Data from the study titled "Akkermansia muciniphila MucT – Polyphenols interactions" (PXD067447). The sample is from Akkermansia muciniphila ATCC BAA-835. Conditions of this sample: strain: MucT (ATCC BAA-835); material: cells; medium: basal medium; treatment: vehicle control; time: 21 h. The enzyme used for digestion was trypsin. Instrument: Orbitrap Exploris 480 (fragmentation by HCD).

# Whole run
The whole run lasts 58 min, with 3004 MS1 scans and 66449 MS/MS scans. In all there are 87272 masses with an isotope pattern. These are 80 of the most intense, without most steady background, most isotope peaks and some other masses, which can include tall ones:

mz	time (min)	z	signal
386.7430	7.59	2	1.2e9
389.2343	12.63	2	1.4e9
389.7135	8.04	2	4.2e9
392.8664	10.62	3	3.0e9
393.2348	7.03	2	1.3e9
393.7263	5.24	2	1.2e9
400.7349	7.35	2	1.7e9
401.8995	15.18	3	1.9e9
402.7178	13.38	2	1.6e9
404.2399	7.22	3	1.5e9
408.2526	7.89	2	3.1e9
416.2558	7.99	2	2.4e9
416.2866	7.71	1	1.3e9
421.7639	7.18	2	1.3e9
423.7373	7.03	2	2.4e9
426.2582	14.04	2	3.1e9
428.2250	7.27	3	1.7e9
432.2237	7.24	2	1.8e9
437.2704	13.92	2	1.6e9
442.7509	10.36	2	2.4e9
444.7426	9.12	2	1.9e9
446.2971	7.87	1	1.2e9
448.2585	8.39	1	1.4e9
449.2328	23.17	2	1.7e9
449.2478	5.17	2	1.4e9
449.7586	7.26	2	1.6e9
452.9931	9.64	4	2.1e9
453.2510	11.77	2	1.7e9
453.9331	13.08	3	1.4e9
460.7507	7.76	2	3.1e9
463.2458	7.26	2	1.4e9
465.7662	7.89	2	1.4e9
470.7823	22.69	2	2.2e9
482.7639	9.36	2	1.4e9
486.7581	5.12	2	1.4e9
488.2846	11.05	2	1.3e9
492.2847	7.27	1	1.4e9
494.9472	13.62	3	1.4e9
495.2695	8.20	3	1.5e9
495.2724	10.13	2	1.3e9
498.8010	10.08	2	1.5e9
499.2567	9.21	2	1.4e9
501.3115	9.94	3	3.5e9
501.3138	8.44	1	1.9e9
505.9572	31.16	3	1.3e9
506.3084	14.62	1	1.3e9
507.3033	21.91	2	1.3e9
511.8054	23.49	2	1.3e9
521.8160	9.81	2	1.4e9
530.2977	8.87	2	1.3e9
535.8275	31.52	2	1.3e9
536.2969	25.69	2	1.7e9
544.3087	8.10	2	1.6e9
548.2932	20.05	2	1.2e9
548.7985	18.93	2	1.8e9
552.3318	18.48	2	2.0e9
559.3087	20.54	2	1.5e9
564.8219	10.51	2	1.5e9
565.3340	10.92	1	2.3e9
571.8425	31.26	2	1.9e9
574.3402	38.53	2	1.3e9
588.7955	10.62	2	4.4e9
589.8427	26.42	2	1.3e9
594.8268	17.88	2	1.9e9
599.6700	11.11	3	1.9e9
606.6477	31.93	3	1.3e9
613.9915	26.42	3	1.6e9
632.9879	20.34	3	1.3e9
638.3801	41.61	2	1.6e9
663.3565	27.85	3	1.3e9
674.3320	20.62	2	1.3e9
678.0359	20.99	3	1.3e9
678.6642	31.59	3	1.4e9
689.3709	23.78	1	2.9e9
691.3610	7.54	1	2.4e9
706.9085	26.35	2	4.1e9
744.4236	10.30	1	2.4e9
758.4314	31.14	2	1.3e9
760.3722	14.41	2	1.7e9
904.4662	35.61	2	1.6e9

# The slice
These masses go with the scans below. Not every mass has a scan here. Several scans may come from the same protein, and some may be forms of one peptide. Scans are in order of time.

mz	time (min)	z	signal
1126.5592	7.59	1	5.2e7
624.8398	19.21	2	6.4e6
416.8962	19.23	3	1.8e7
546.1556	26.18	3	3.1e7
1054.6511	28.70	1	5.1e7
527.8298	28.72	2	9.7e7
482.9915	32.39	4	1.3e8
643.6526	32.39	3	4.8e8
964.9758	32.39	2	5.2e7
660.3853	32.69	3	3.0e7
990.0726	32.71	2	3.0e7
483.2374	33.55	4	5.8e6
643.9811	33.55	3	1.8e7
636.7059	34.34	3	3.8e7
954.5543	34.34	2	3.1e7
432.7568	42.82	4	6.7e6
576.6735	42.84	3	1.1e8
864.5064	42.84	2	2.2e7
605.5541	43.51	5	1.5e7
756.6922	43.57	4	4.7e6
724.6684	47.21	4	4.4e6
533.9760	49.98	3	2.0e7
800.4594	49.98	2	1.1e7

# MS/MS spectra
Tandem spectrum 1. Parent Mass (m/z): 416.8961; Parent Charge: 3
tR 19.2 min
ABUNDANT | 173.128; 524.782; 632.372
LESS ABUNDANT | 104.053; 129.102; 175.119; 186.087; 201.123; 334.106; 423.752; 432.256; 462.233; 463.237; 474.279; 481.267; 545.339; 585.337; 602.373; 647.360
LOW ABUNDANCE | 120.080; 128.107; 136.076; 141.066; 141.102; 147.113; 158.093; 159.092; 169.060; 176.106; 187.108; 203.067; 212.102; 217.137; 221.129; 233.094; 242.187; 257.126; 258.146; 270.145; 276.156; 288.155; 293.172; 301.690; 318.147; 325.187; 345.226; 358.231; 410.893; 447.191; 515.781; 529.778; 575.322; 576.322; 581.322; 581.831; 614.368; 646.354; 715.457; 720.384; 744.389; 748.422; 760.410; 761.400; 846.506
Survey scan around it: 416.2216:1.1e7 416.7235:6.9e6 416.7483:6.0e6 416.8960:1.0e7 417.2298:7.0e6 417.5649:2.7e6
Call: SLSDMLKGKGGR
Est. probability: 0.99
Protein: DNA-directed RNA polymerase subunit beta' (rpoC, B2UQY1)
Fragment ions: immonium M (104.053) | y1-NH3 (158.093) | a2 (173.128) | y1 (175.119) | b2 (201.123) | internal-SD (203.067) | internal-LK (242.187) | b3-H2O (270.145) | b3 (288.155) | y6 2+ (301.690) | internal-SDM (334.106) | y7 2+ (358.231) | precursor-H2O 3+ (410.893) | y8 2+ (423.752) | internal-LSDM (447.191) | y5 (474.279) | y9 2+ (481.267) | y10-H2O 2+ (515.781) | y10 2+ (524.782) | y11 2+ (581.322) | y6 (602.373) | y7 (715.457)
Likely also present: ANALWEK, charge 2, m/z 416.22; its peaks: y1 (147.113) | b2 (186.087) | b3 (257.126) | y2 (276.156) | y3 (462.233) | y4 (575.322) | y5 (646.354)

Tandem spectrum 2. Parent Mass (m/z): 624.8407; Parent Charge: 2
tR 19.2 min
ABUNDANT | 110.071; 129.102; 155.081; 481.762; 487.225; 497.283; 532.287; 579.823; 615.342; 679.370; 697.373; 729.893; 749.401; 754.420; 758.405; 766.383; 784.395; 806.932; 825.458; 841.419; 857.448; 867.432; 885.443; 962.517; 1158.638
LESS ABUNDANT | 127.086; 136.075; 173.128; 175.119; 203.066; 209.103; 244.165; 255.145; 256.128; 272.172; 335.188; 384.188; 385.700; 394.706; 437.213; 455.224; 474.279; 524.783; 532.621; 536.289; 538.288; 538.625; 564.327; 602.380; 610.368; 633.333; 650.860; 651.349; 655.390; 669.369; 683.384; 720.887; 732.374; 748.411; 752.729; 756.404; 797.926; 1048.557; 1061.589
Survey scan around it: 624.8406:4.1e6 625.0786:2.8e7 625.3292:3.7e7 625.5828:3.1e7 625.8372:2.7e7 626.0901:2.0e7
The same neutral mass as scan 1, at another charge and at about the same time. Recurring here: scan 1's y1, y5, y6 and y10 2+.
Call: SLSDMLKGKGGR
Est. probability: 0.90
Protein: DNA-directed RNA polymerase subunit beta' (rpoC, B2UQY1)
Fragment ions: a2 (173.128) | y1 (175.119) | y5 (474.279) | y10 2+ (524.783) | y6 (602.380) | y10 (1048.557)
Likely also present: SDQRPLSTPGTGAAPVHAGSLPQPR, charge 4, m/z 625.08; its peaks: b2 (203.066) | y2 (272.172) | b4 (487.225) | y4 (497.283) | y5 (610.368) | y7 (754.420) | b7 (784.395) | y8 (825.458) | b8 (885.443) | y9 (962.517) | y10 (1061.589) | y11 (1158.638)

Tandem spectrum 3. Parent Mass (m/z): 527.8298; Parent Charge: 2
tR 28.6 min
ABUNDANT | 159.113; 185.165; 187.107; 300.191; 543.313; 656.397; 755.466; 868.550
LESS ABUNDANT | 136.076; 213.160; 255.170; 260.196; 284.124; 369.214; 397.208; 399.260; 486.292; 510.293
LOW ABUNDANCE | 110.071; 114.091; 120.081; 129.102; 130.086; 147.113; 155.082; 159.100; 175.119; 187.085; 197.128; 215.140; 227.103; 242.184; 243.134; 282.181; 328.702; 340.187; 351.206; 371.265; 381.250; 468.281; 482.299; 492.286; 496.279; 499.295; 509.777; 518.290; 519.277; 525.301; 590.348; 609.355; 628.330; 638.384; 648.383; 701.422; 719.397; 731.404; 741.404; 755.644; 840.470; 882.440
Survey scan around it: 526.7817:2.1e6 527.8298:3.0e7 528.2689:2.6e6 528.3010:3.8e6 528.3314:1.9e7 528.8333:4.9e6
Call: SVIVIGPELK
Est. probability: 0.99
Protein: DNA-directed RNA polymerase subunit beta' (rpoC, B2UQY1)
Fragment ions: y1-H2O (129.102) | y1-NH3 (130.086) | y1 (147.113) | internal-GP (155.082) | a2 (159.113) | internal-VI-CO (185.165) | b2 (187.107) | internal-VI (213.160) | internal-EL-CO (215.140) | internal-PE (227.103) | y2-H2O (242.184) | internal-EL (243.134) | y2 (260.196) | b3-H2O (282.181) | internal-GPE (284.124) | b3 (300.191) | y6 2+ (328.702) | internal-PEL (340.187) | a4 (371.265) | b4-H2O (381.250) | internal-IGPE (397.208) | b4 (399.260) | y4-H2O (468.281) | y4 (486.292) | y5-H2O (525.301) | y5 (543.313) | y6-H2O (638.384) | y6 (656.397) | y7 (755.466) | y8 (868.550)

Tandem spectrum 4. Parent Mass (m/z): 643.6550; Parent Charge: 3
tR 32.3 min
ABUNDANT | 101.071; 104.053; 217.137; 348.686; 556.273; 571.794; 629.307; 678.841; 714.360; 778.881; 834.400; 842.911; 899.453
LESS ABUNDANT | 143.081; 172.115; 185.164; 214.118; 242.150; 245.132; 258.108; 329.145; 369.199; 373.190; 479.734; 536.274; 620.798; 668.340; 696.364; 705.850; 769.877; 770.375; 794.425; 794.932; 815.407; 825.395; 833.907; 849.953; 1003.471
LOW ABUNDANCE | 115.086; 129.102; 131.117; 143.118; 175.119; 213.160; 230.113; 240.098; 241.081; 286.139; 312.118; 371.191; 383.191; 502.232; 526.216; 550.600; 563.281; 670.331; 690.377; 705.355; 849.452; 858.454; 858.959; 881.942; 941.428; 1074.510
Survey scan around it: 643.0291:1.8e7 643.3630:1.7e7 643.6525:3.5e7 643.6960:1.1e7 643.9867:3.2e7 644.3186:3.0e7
Call: MLQEAVDALFDNGRHGR
Est. probability: 0.99
Protein: DNA-directed RNA polymerase subunit beta' (rpoC, B2UQY1)
Fragment ions: immonium Q (101.071) | immonium M (104.053) | y1 (175.119) | a2 (217.137) | internal-QE-CO (230.113) | internal-QE-H2O (240.098) | internal-LQ (242.150) | b2 (245.132) | internal-QE (258.108) | internal-AVD (286.139) | internal-QEA (329.145) | y6 2+ (348.686) | y3 (369.199) | internal-LQE (371.191) | b3 (373.190) | y8 2+ (479.734) | b4 (502.232) | y9 2+ (536.274) | y10-NH3 2+ (563.281) | y10 2+ (571.794) | y11-NH3 2+ (620.798) | y11 2+ (629.307) | y12-NH3 2+ (670.331) | y12 2+ (678.841) | y6 (696.364) | y13-H2O 2+ (705.355) | y13-NH3 2+ (705.850) | y13 2+ (714.360) | y14-H2O 2+ (769.877) | y14-NH3 2+ (770.375) | y14 2+ (778.881) | y15-H2O 2+ (833.907) | y15-NH3 2+ (834.400) | y15 2+ (842.911) | y16 2+ (899.453) | y8-NH3 (941.428)
Likely also present: AAAAGMFPGGYFK, charge 2, m/z 644.32; its peaks: b2 (143.081) | b3 (214.118) | y6 (668.340) | y7 (815.407) | y9 (1003.471) | y10 (1074.510)

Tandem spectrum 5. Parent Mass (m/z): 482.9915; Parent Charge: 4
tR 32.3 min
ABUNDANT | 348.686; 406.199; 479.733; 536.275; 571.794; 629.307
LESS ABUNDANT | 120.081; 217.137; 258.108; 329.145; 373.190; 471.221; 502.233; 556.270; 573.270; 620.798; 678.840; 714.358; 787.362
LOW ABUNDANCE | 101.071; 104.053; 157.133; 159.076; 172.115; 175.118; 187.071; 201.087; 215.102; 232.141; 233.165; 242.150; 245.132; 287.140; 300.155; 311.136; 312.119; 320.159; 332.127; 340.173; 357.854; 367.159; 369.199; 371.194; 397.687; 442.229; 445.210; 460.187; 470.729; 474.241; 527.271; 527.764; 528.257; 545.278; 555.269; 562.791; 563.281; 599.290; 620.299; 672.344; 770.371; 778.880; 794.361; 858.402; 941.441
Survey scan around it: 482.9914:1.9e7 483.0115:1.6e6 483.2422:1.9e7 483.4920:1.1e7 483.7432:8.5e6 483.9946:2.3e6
Same neutral mass as scan 4, at another charge and at about the same time. Recurring here: scan 4's y6 2+, y8 2+, y9 2+, y10 2+, y11 2+, y12 2+, y13 2+ and y14 2+.
Call: MLQEAVDALFDNGRHGR
Est. probability: 0.99
Protein: DNA-directed RNA polymerase subunit beta' (rpoC, B2UQY1)
Fragment ions: immonium Q (101.071) | immonium M (104.053) | immonium F (120.081) | internal-DA-CO (159.076) | y1 (175.118) | internal-DA (187.071) | internal-EA (201.087) | internal-VD (215.102) | a2 (217.137) | y2 (232.141) | internal-LQ (242.150) | b2 (245.132) | internal-QE (258.108) | internal-EAV (300.155) | internal-QEA-H2O (311.136) | y8 3+ (320.159) | internal-QEA (329.145) | y6-NH3 2+ (340.173) | y6 2+ (348.686) | y9 3+ (357.854) | y3 (369.199) | internal-LQE (371.194) | b3 (373.190) | y7-NH3 2+ (397.687) | y7 2+ (406.199) | internal-LQEA (442.229) | y8-H2O 2+ (470.729) | y8-NH3 2+ (471.221) | a4 (474.241) | y8 2+ (479.733) | b4 (502.233) | y9-H2O 2+ (527.271) | y9-NH3 2+ (527.764) | y9 2+ (536.275) | a5 (545.278) | y10-H2O 2+ (562.791) | y10-NH3 2+ (563.281) | y10 2+ (571.794) | b5 (573.270) | y11-H2O 2+ (620.299) | y11-NH3 2+ (620.798) | y11 2+ (629.307) | b6 (672.344) | y12 2+ (678.840) | y13 2+ (714.358) | y14-NH3 2+ (770.371) | y14 2+ (778.880) | b7 (787.362) | y7-NH3 (794.361) | b8 (858.402) | y8-NH3 (941.441)

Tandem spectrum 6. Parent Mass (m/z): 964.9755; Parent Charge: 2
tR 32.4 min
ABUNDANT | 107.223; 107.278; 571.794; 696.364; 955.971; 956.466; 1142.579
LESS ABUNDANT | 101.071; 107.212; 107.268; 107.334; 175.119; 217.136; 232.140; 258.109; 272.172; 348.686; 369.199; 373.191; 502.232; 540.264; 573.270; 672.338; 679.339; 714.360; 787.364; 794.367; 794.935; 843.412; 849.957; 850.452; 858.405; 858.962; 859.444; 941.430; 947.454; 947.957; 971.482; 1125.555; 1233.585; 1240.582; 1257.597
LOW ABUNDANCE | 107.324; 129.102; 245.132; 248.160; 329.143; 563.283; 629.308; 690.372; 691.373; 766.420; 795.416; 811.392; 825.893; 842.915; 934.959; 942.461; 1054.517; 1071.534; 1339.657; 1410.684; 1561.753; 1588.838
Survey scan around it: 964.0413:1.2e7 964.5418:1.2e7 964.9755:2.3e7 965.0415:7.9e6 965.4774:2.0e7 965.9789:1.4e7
The same neutral mass as scan 5, in a different charge state and at about the same time. The peaks in common include that scan's b7, b8, y1, y2, y3, y10 2+, y11 2+ and y13 2+.
Call: MLQEAVDALFDNGRHGR
Est. probability: 0.99
Protein: DNA-directed RNA polymerase subunit beta' (rpoC, B2UQY1)
Fragment ions: immonium Q (101.071) | y1 (175.119) | a2 (217.136) | y2 (232.140) | b2 (245.132) | internal-QE (258.109) | internal-QEA (329.143) | y3 (369.199) | b3 (373.191) | b4 (502.232) | y10-NH3 2+ (563.283) | y10 2+ (571.794) | b5 (573.270) | y11 2+ (629.308) | b6 (672.338) | y6-NH3 (679.339) | y6 (696.364) | y13 2+ (714.360) | b7 (787.364) | y7-NH3 (794.367) | y7 (811.392) | y15 2+ (842.915) | y15 2+ iso1 (843.412) | b8 (858.405) | y8-NH3 (941.430) | precursor-H2O 2+ (955.971) | precursor-NH3 2+ (956.466) | b9 (971.482) | y9-NH3 (1054.517) | y9 (1071.534) | y10-NH3 (1125.555) | y10 (1142.579) | b11 (1233.585) | y11-NH3 (1240.582) | y11 (1257.597) | y12-NH3 (1339.657) | y13-NH3 (1410.684)

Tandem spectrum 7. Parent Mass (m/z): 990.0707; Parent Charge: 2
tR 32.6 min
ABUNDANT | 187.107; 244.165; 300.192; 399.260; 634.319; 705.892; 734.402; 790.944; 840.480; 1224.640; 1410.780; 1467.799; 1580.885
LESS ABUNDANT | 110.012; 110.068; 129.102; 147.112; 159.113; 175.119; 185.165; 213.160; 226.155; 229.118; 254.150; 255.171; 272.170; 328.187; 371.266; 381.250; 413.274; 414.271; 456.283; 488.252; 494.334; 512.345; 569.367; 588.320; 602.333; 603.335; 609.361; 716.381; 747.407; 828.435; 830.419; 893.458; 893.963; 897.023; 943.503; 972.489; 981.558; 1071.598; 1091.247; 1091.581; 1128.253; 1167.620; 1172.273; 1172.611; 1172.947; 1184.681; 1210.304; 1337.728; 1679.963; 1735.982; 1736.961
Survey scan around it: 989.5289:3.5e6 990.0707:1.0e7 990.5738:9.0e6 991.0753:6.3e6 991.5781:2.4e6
Relative to scan 3, this peptide measures about 924.48 Da heavier. Recurring here: scan 3's b2, b3, b4 and y1. Shifted by that mass, divided by the ion's charge: that scan's y2 to 1184.681 (y10 here), y4 to 1410.780 (y12 here), y5 to 1467.799 (y13 here), y6 to 1580.885 (y14 here), y6 2+ to 790.944 (y14 2+ here).
Call: SVIVIGPELKLNQC[Propionamide]GLPK
Est. probability: 0.90
Protein: DNA-directed RNA polymerase subunit beta' (rpoC, B2UQY1)
Fragment ions: y1-H2O (129.102) | y1 (147.112) | a2 (159.113) | internal-VI-CO (185.165) | b2 (187.107) | internal-VI (213.160) | y2-H2O (226.155) | y2 (244.165) | b3 (300.192) | a4 (371.266) | b4-H2O (381.250) | b4 (399.260) | y4 (414.271) | b5-H2O (494.334) | b5 (512.345) | b6 (569.367) | y5 (588.320) | y12 2+ (705.892) | y6 (716.381) | y13 2+ (734.402) | y14 2+ (790.944) | y7 (830.419) | y15 2+ (840.480) | y16 2+ (897.023) | y8 (943.503) | precursor-NH3 2+ (981.558) | y9 (1071.598) | y10 (1184.681) | y12 (1410.780) | y13 (1467.799) | y14 (1580.885) | y15 (1679.963) | b16 (1735.982)

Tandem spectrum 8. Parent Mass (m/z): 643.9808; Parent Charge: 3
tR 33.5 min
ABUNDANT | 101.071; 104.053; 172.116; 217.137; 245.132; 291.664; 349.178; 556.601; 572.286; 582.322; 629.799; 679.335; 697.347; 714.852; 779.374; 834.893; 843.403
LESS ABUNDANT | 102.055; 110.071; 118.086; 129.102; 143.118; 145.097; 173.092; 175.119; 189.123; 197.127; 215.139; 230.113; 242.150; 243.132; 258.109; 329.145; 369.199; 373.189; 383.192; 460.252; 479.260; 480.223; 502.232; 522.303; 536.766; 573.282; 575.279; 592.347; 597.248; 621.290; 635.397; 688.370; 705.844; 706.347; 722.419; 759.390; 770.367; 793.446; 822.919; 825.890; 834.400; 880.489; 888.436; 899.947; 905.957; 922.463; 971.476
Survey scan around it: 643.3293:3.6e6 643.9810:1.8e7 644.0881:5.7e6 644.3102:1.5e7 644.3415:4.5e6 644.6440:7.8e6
Relative to scan 4, this peptide measures about 0.98 Da heavier. Recurring here: scan 4's b2, b3, b4, y1 and y3. Shifted by that mass, divided by the ion's charge: that scan's y6 to 697.347, y6 2+ to 349.178, y8 2+ to 480.223, y9 2+ to 536.766, y10 2+ to 572.286.
Call: MLQEAVDALFDN[Deamidated]GRHGR
Est. probability: 0.99
Protein: DNA-directed RNA polymerase subunit beta' (rpoC, B2UQY1)
Fragment ions: immonium Q (101.071) | immonium E (102.055) | immonium M (104.053) | immonium H (110.071) | y1 (175.119) | a2 (217.137) | internal-QE-CO (230.113) | internal-LQ (242.150) | b2 (245.132) | internal-QE (258.109) | y5 2+ (291.664) | internal-QEA (329.145) | y6 2+ (349.178) | y3 (369.199) | b3 (373.189) | y8 2+ (480.223) | b4 (502.232) | y9 2+ (536.766) | y10 2+ (572.286) | y5 (582.322) | y11-NH3 2+ (621.290) | y11 2+ (629.799) | y12 2+ (679.335) | y6 (697.347) | y13-H2O 2+ (705.844) | y13-H2O 2+ iso1 (706.347) | y13 2+ (714.852) | y14-H2O 2+ (770.367) | y14 2+ (779.374) | y15-H2O 2+ (834.400) | y15-NH3 2+ (834.893) | y15 2+ (843.403) | y16 2+ (899.947)

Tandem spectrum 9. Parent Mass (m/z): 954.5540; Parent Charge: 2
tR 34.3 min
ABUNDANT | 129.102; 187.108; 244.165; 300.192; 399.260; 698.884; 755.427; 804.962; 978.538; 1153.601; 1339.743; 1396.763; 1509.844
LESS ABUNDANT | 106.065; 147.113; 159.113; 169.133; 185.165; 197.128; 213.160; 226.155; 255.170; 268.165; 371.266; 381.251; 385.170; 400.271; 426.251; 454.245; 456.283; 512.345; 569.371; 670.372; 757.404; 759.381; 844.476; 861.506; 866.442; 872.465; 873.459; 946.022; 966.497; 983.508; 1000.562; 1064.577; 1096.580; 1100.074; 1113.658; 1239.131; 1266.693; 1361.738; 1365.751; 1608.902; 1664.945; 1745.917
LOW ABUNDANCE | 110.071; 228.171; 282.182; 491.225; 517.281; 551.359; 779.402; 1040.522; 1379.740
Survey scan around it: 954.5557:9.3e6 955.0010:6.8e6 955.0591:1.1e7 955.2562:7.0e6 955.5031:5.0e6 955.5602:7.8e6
Compared with scan 7, this peptide measures about 71.03 Da lighter. Shared peaks include that scan's b2, b3, b4, b5, b6, y1 and y2. Moved by the same mass: scan 7's b16 to 1664.945, y5 to 517.281, y7 to 759.381, y8 to 872.465, y9 to 1000.562.
Call: SVIVIGPELKLNQCGLPK
Est. probability: 0.99
Protein: DNA-directed RNA polymerase subunit beta' (rpoC, B2UQY1)
Fragment ions: y1-H2O (129.102) | y1 (147.113) | a2 (159.113) | internal-VI-CO (185.165) | b2 (187.108) | internal-VI (213.160) | y2-H2O (226.155) | y2 (244.165) | internal-IGP (268.165) | b3-H2O (282.182) | b3 (300.192) | a4 (371.266) | b4-H2O (381.251) | b4 (399.260) | b5 (512.345) | y5 (517.281) | b6-H2O (551.359) | b6 (569.371) | y12 2+ (670.372) | y13 2+ (698.884) | y14 2+ (755.427) | y7 (759.381) | y15 2+ (804.962) | y16 2+ (861.506) | y8 (872.465) | y9 (1000.562) | y12 (1339.743) | y13-NH3 (1379.740) | y13 (1396.763) | y14 (1509.844) | y15 (1608.902) | b16 (1664.945)

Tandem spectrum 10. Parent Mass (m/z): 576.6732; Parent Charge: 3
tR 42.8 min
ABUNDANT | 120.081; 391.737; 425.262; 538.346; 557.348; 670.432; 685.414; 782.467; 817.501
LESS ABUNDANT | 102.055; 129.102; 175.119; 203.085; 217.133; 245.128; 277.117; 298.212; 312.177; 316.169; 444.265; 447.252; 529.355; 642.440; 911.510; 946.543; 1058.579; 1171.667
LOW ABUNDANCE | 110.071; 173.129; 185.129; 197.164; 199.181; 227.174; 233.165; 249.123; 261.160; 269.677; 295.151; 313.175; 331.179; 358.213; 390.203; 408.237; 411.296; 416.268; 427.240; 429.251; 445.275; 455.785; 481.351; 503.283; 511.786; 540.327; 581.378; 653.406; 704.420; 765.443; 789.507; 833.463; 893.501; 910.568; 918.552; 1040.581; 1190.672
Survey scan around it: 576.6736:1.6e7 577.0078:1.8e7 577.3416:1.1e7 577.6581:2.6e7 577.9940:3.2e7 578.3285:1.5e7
Call: KMALILFEPFIIHR
Est. probability: 0.99
Protein: DNA-directed RNA polymerase subunit beta' (rpoC, B2UQY1)
Fragment ions: immonium E (102.055) | immonium H (110.071) | immonium F (120.081) | y1 (175.119) | internal-AL (185.129) | internal-LI-CO (199.181) | internal-MA (203.085) | internal-PF-CO (217.133) | internal-LI (227.174) | internal-LF-CO (233.165) | internal-PF (245.128) | internal-FE-CO (249.123) | internal-LF (261.160) | y4 2+ (269.677) | internal-FE (277.117) | y2-NH3 (295.151) | internal-ALI (298.212) | y2 (312.177) | internal-MAL (316.169) | b3 (331.179) | internal-PFI (358.213) | internal-LFE (390.203) | y6 2+ (391.737) | y3-NH3 (408.237) | internal-ALIL (411.296) | a4 (416.268) | y3 (425.262) | b4-NH3 (427.240) | internal-MALI (429.251) | b4 (444.265) | y7-H2O 2+ (447.252) | internal-ILFE (503.283) | a5 (529.355) | y4 (538.346) | b5-NH3 (540.327) | b5 (557.348) | a6 (642.440) | b6-NH3 (653.406) | b6 (670.432) | y5 (685.414) | y6-NH3 (765.443) | y6 (782.467) | a7 (789.507) | b7 (817.501) | y7-H2O (893.501) | y7 (911.510) | a8 (918.552) | b8 (946.543) | y8 (1058.579) | y9 (1171.667) | b10 (1190.672)

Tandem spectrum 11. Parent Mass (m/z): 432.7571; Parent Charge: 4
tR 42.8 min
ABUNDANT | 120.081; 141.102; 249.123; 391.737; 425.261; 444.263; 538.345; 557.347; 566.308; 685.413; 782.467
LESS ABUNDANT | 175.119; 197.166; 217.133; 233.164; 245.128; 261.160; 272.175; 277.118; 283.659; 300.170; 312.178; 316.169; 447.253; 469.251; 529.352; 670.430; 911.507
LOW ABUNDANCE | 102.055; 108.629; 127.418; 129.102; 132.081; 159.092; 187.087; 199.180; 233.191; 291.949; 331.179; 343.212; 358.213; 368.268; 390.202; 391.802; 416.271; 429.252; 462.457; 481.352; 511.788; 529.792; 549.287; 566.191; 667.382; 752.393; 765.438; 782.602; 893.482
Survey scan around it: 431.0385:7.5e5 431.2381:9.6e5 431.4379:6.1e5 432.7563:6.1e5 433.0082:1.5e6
Same neutral mass as scan 10, at another charge and at about the same time. Recurring here: scan 10's y1, y2, y3, y4, y5, y6, y6 2+ and y7.
Call: KMALILFEPFIIHR
Est. probability: 0.99
Protein: DNA-directed RNA polymerase subunit beta' (rpoC, B2UQY1)
Fragment ions: immonium E (102.055) | immonium F (120.081) | y1 (175.119) | internal-PF-CO (217.133) | internal-PF (245.128) | internal-FE-CO (249.123) | y4-NH3 2+ (261.160) | internal-FE (277.118) | y2 (312.178) | internal-MAL (316.169) | b3 (331.179) | y5 2+ (343.212) | internal-PFI (358.213) | internal-LFE (390.202) | y6 2+ (391.737) | a4 (416.271) | y3 (425.261) | internal-MALI (429.252) | b4 (444.263) | y7-H2O 2+ (447.253) | a5 (529.352) | y8 2+ (529.792) | y4 (538.345) | b5 (557.347) | b6 (670.430) | y5 (685.413) | y6-NH3 (765.438) | y6 (782.467) | y7 (911.507)

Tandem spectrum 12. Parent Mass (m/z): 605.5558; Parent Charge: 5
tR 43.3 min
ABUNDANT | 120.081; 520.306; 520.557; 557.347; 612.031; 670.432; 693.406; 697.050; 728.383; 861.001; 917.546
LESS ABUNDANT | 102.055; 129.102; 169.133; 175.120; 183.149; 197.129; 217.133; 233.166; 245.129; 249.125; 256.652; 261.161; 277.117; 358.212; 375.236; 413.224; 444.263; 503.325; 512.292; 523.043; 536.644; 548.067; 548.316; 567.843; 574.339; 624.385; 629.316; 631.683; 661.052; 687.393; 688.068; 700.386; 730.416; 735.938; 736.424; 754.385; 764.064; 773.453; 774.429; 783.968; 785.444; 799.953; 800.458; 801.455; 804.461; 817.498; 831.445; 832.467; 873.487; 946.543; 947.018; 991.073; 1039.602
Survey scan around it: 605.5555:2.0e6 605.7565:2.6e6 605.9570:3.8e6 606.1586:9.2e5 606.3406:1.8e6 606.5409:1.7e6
Compared with scan 11, the neutral mass is about 1295.74 Da heavier. The peaks in common include that scan's b4, b5, b6 and y1. Moved by the same mass, divided by the ion's charge: that scan's y5 2+ to 991.073 (y16 2+ here), y6 2+ to 1039.602 (y17 2+ here).
Call: KMALILFEPFIIHRLKELGYVHTVR
Est. probability: 0.99
Protein: DNA-directed RNA polymerase subunit beta' (rpoC, B2UQY1)
Fragment ions: immonium E (102.055) | immonium F (120.081) | y1 (175.120) | internal-PF-CO (217.133) | internal-LF-CO (233.166) | internal-PF (245.129) | internal-FE-CO (249.125) | y4 2+ (256.652) | internal-LF (261.161) | internal-FE (277.117) | y3-NH3 (358.212) | y3 (375.236) | b4 (444.263) | y4 (512.292) | y13 3+ (536.644) | b5 (557.347) | y14 3+ (574.339) | y15 3+ (612.031) | y16 3+ (661.052) | b6 (670.432) | y17 3+ (693.406) | y12 2+ (735.938) | y18 3+ (736.424) | y6 (774.429) | y19 3+ (785.444) | y13 2+ (804.461) | b7 (817.498) | y7 (831.445) | y14 2+ (861.001) | y15 2+ (917.546) | b8 (946.543) | y16 2+ (991.073) | y17 2+ (1039.602)

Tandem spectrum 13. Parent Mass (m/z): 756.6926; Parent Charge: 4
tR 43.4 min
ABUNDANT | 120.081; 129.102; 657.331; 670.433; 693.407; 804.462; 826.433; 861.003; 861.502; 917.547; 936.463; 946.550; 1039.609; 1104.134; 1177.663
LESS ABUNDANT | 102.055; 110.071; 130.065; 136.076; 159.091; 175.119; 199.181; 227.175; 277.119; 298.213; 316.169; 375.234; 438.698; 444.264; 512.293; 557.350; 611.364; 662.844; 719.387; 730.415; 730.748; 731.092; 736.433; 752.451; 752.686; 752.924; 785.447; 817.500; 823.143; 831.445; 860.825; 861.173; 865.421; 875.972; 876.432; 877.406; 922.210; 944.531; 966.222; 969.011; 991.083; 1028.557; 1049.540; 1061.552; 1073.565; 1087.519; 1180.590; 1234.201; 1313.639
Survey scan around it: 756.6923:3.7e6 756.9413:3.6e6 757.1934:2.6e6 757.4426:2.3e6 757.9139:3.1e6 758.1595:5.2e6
The same neutral mass as scan 12, at another charge and at about the same time. Recurring here: that scan's y13 2+, y14 2+, y15 2+, y16 2+, y17 2+, y17 3+, y18 3+ and y19 3+.
Call: KMALILFEPFIIHRLKELGYVHTVR
Est. probability: 0.99
Protein: DNA-directed RNA polymerase subunit beta' (rpoC, B2UQY1)
Fragment ions: immonium E (102.055) | immonium H (110.071) | immonium F (120.081) | immonium Y (136.076) | y1 (175.119) | internal-LI-CO (199.181) | internal-LI (227.175) | internal-FE (277.119) | internal-ALI (298.213) | internal-MAL (316.169) | y3 (375.234) | b4 (444.264) | y4 (512.293) | b5 (557.350) | y5 (611.364) | b6 (670.433) | y17 3+ (693.407) | y18 3+ (736.433) | y19 3+ (785.447) | y13 2+ (804.462) | b7 (817.500) | y20 3+ (823.143) | y7 (831.445) | y21 3+ (860.825) | y14 2+ (861.003) | y14 2+ iso1 (861.502) | y15 2+ (917.547) | y23 3+ (922.210) | y8 (944.531) | b8 (946.550) | y16 2+ (991.083) | y17 2+ (1039.609) | y9 (1073.565) | y18 2+ (1104.134) | y19 2+ (1177.663) | y20 2+ (1234.201)

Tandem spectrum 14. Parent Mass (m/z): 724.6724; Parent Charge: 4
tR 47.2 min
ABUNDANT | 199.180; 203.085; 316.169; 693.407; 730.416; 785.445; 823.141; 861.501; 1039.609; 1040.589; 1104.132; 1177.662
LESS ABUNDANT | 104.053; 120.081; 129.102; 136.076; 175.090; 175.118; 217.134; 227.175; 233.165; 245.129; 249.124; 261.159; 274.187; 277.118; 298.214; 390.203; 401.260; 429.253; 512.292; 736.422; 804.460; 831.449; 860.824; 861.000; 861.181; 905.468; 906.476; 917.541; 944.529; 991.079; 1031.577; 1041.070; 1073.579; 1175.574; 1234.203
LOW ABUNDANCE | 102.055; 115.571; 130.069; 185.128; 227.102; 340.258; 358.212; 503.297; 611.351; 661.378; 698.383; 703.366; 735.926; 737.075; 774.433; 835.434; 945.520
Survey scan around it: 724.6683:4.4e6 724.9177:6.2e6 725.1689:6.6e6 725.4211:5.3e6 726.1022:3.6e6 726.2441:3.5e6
Against scan 13, the neutral mass is about 128.08 Da lighter. The peaks in common include that scan's y17 3+, y18 2+, y18 3+, y19 2+, y19 3+, y20 2+, y20 3+ and y21 3+.
Call: MALILFEPFIIHRLKELGYVHTVR
Est. probability: 0.90
Protein: DNA-directed RNA polymerase subunit beta' (rpoC, B2UQY1)
Fragment ions: immonium E (102.055) | immonium M (104.053) | immonium F (120.081) | immonium Y (136.076) | a2 (175.090) | y1 (175.118) | internal-AL (185.128) | internal-LI-CO (199.180) | b2 (203.085) | internal-PF-CO (217.134) | internal-EP (227.102) | internal-LI (227.175) | internal-LF-CO (233.165) | internal-PF (245.129) | internal-FE-CO (249.124) | internal-LF (261.159) | y2 (274.187) | internal-FE (277.118) | internal-ALI (298.214) | b3 (316.169) | internal-LIL (340.258) | y3-NH3 (358.212) | internal-LFE (390.203) | a4 (401.260) | b4 (429.253) | y4 (512.292) | y5 (611.351) | y17 3+ (693.407) | y12 2+ (735.926) | y18 3+ (736.422) | y6 (774.433) | y19 3+ (785.445) | y13 2+ (804.460) | y20 3+ (823.141) | y7 (831.449) | y21 3+ (860.824) | y14 2+ (861.000) | y14 2+ iso1 (861.501) | y15 2+ (917.541) | y8 (944.529) | y16 2+ (991.079) | y17 2+ (1039.609) | y9 (1073.579) | y18 2+ (1104.132) | y19 2+ (1177.662) | y20 2+ (1234.203)

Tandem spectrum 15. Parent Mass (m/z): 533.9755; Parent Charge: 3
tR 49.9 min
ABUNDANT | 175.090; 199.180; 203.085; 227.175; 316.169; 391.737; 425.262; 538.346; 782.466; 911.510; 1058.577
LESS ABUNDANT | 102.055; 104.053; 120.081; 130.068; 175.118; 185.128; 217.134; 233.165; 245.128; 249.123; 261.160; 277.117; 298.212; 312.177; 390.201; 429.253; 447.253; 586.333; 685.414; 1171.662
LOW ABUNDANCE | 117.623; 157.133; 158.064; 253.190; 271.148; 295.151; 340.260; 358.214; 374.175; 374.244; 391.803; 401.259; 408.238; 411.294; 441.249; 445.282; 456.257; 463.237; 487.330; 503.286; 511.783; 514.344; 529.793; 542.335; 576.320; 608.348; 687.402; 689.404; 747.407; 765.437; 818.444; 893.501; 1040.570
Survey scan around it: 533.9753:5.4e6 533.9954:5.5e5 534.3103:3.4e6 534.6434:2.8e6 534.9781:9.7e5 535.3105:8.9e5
Against scan 10, the neutral mass is about 128.09 Da lighter. Shared peaks include that scan's y3, y4, y5, y6, y6 2+, y7, y8 and y9. Moved by the same mass: scan 10's b3 to 203.085 (b2 here), b4 to 316.169 (b3 here), b5 to 429.253 (b4 here), b6 to 542.335 (b5 here), b7 to 689.404 (b6 here).
Call: MALILFEPFIIHR
Est. probability: 0.99
Protein: DNA-directed RNA polymerase subunit beta' (rpoC, B2UQY1)
Fragment ions: immonium E (102.055) | immonium M (104.053) | immonium F (120.081) | internal-AL-CO (157.133) | a2 (175.090) | y1 (175.118) | internal-AL (185.128) | internal-LI-CO (199.180) | b2 (203.085) | internal-PF-CO (217.134) | internal-LI (227.175) | internal-PF (245.128) | internal-FE-CO (249.123) | y4-NH3 2+ (261.160) | internal-FE (277.117) | y2-NH3 (295.151) | internal-ALI (298.212) | y2 (312.177) | b3 (316.169) | internal-LIL (340.260) | internal-PFI (358.214) | internal-ILF (374.244) | internal-LFE (390.201) | y6 2+ (391.737) | a4 (401.259) | y3-NH3 (408.238) | internal-ALIL (411.294) | y3 (425.262) | b4 (429.253) | y7-H2O 2+ (447.253) | y7 2+ (456.257) | internal-LILF (487.330) | internal-ILFE (503.286) | a5 (514.344) | y8 2+ (529.793) | y4 (538.346) | b5 (542.335) | y9 2+ (586.333) | y5 (685.414) | b6 (689.404) | y6-NH3 (765.437) | y6 (782.466) | b7 (818.444) | y7-H2O (893.501) | y7 (911.510) | y8-H2O (1040.570) | y8 (1058.577) | y9 (1171.662)

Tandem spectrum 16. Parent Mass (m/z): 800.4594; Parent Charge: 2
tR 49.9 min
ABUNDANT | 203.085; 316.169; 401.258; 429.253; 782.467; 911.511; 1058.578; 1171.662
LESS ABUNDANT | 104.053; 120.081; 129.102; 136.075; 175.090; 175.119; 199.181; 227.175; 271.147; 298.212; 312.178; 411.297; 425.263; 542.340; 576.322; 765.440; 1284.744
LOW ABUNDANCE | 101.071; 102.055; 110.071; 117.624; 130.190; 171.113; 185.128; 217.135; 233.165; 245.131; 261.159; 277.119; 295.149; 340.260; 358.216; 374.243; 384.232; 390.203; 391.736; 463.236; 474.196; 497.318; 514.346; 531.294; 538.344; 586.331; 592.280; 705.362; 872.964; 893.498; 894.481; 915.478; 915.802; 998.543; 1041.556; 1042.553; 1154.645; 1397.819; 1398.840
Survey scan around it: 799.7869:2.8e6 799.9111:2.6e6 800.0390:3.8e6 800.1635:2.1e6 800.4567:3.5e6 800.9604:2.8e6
Same neutral mass as scan 15, at another charge and at about the same time. Shared peaks include that scan's y3, y4, y6, y6 2+, y7, y8, y9 and y9 2+.
Call: MALILFEPFIIHR
Est. probability: 0.99
Protein: DNA-directed RNA polymerase subunit beta' (rpoC, B2UQY1)
Fragment ions: immonium E (102.055) | immonium M (104.053) | immonium H (110.071) | immonium F (120.081) | a2 (175.090) | y1 (175.119) | internal-AL (185.128) | internal-LI-CO (199.181) | b2 (203.085) | internal-LI (227.175) | internal-LF-CO (233.165) | internal-LF (261.159) | internal-FE (277.119) | y2-NH3 (295.149) | internal-ALI (298.212) | y2 (312.178) | b3 (316.169) | internal-LIL (340.260) | internal-ILF (374.243) | internal-LFE (390.203) | y6 2+ (391.736) | a4 (401.258) | internal-ALIL (411.297) | y3 (425.263) | b4 (429.253) | y4 (538.344) | b5 (542.340) | y9 2+ (586.331) | y6-NH3 (765.440) | y6 (782.467) | y7-H2O (893.498) | y7-NH3 (894.481) | y7 (911.511) | y8-NH3 (1041.556) | y8-NH3 iso1 (1042.553) | y8 (1058.578) | y9-NH3 (1154.645) | y9 (1171.662) | y10 (1284.744) | y11 (1397.819)

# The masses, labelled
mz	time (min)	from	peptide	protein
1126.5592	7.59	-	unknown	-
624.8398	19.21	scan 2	SLSDMLKGKGGR	rpoC
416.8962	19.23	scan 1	SLSDMLKGKGGR	rpoC
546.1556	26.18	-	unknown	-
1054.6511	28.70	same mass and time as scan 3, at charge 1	SVIVIGPELK	rpoC
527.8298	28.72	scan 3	SVIVIGPELK	rpoC
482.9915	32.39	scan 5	MLQEAVDALFDNGRHGR	rpoC
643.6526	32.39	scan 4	MLQEAVDALFDNGRHGR	rpoC
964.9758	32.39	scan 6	MLQEAVDALFDNGRHGR	rpoC
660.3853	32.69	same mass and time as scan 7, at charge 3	SVIVIGPELKLNQC[Propionamide]GLPK	rpoC
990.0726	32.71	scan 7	SVIVIGPELKLNQC[Propionamide]GLPK	rpoC
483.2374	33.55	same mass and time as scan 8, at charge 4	MLQEAVDALFDN[Deamidated]GRHGR	rpoC
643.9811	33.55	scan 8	MLQEAVDALFDN[Deamidated]GRHGR	rpoC
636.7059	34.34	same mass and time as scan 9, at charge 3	SVIVIGPELKLNQCGLPK	rpoC
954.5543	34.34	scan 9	SVIVIGPELKLNQCGLPK	rpoC
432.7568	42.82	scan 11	KMALILFEPFIIHR	rpoC
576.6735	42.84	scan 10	KMALILFEPFIIHR	rpoC
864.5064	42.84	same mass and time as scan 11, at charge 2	KMALILFEPFIIHR	rpoC
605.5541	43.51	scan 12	KMALILFEPFIIHRLKELGYVHTVR	rpoC
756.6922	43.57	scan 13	KMALILFEPFIIHRLKELGYVHTVR	rpoC
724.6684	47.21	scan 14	MALILFEPFIIHRLKELGYVHTVR	rpoC
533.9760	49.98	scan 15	MALILFEPFIIHR	rpoC
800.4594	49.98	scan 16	MALILFEPFIIHR	rpoC

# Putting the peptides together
- Scans 1, 2, 3, 4, 5, 6, 7, 8, 9, 10, 11, 12, 13, 14, 15 and 16: 8 peptides of DNA-directed RNA polymerase subunit beta' (rpoC, B2UQY1). These scans cover residues 302-318, 330-341 and 357-399 of its 1398 residues.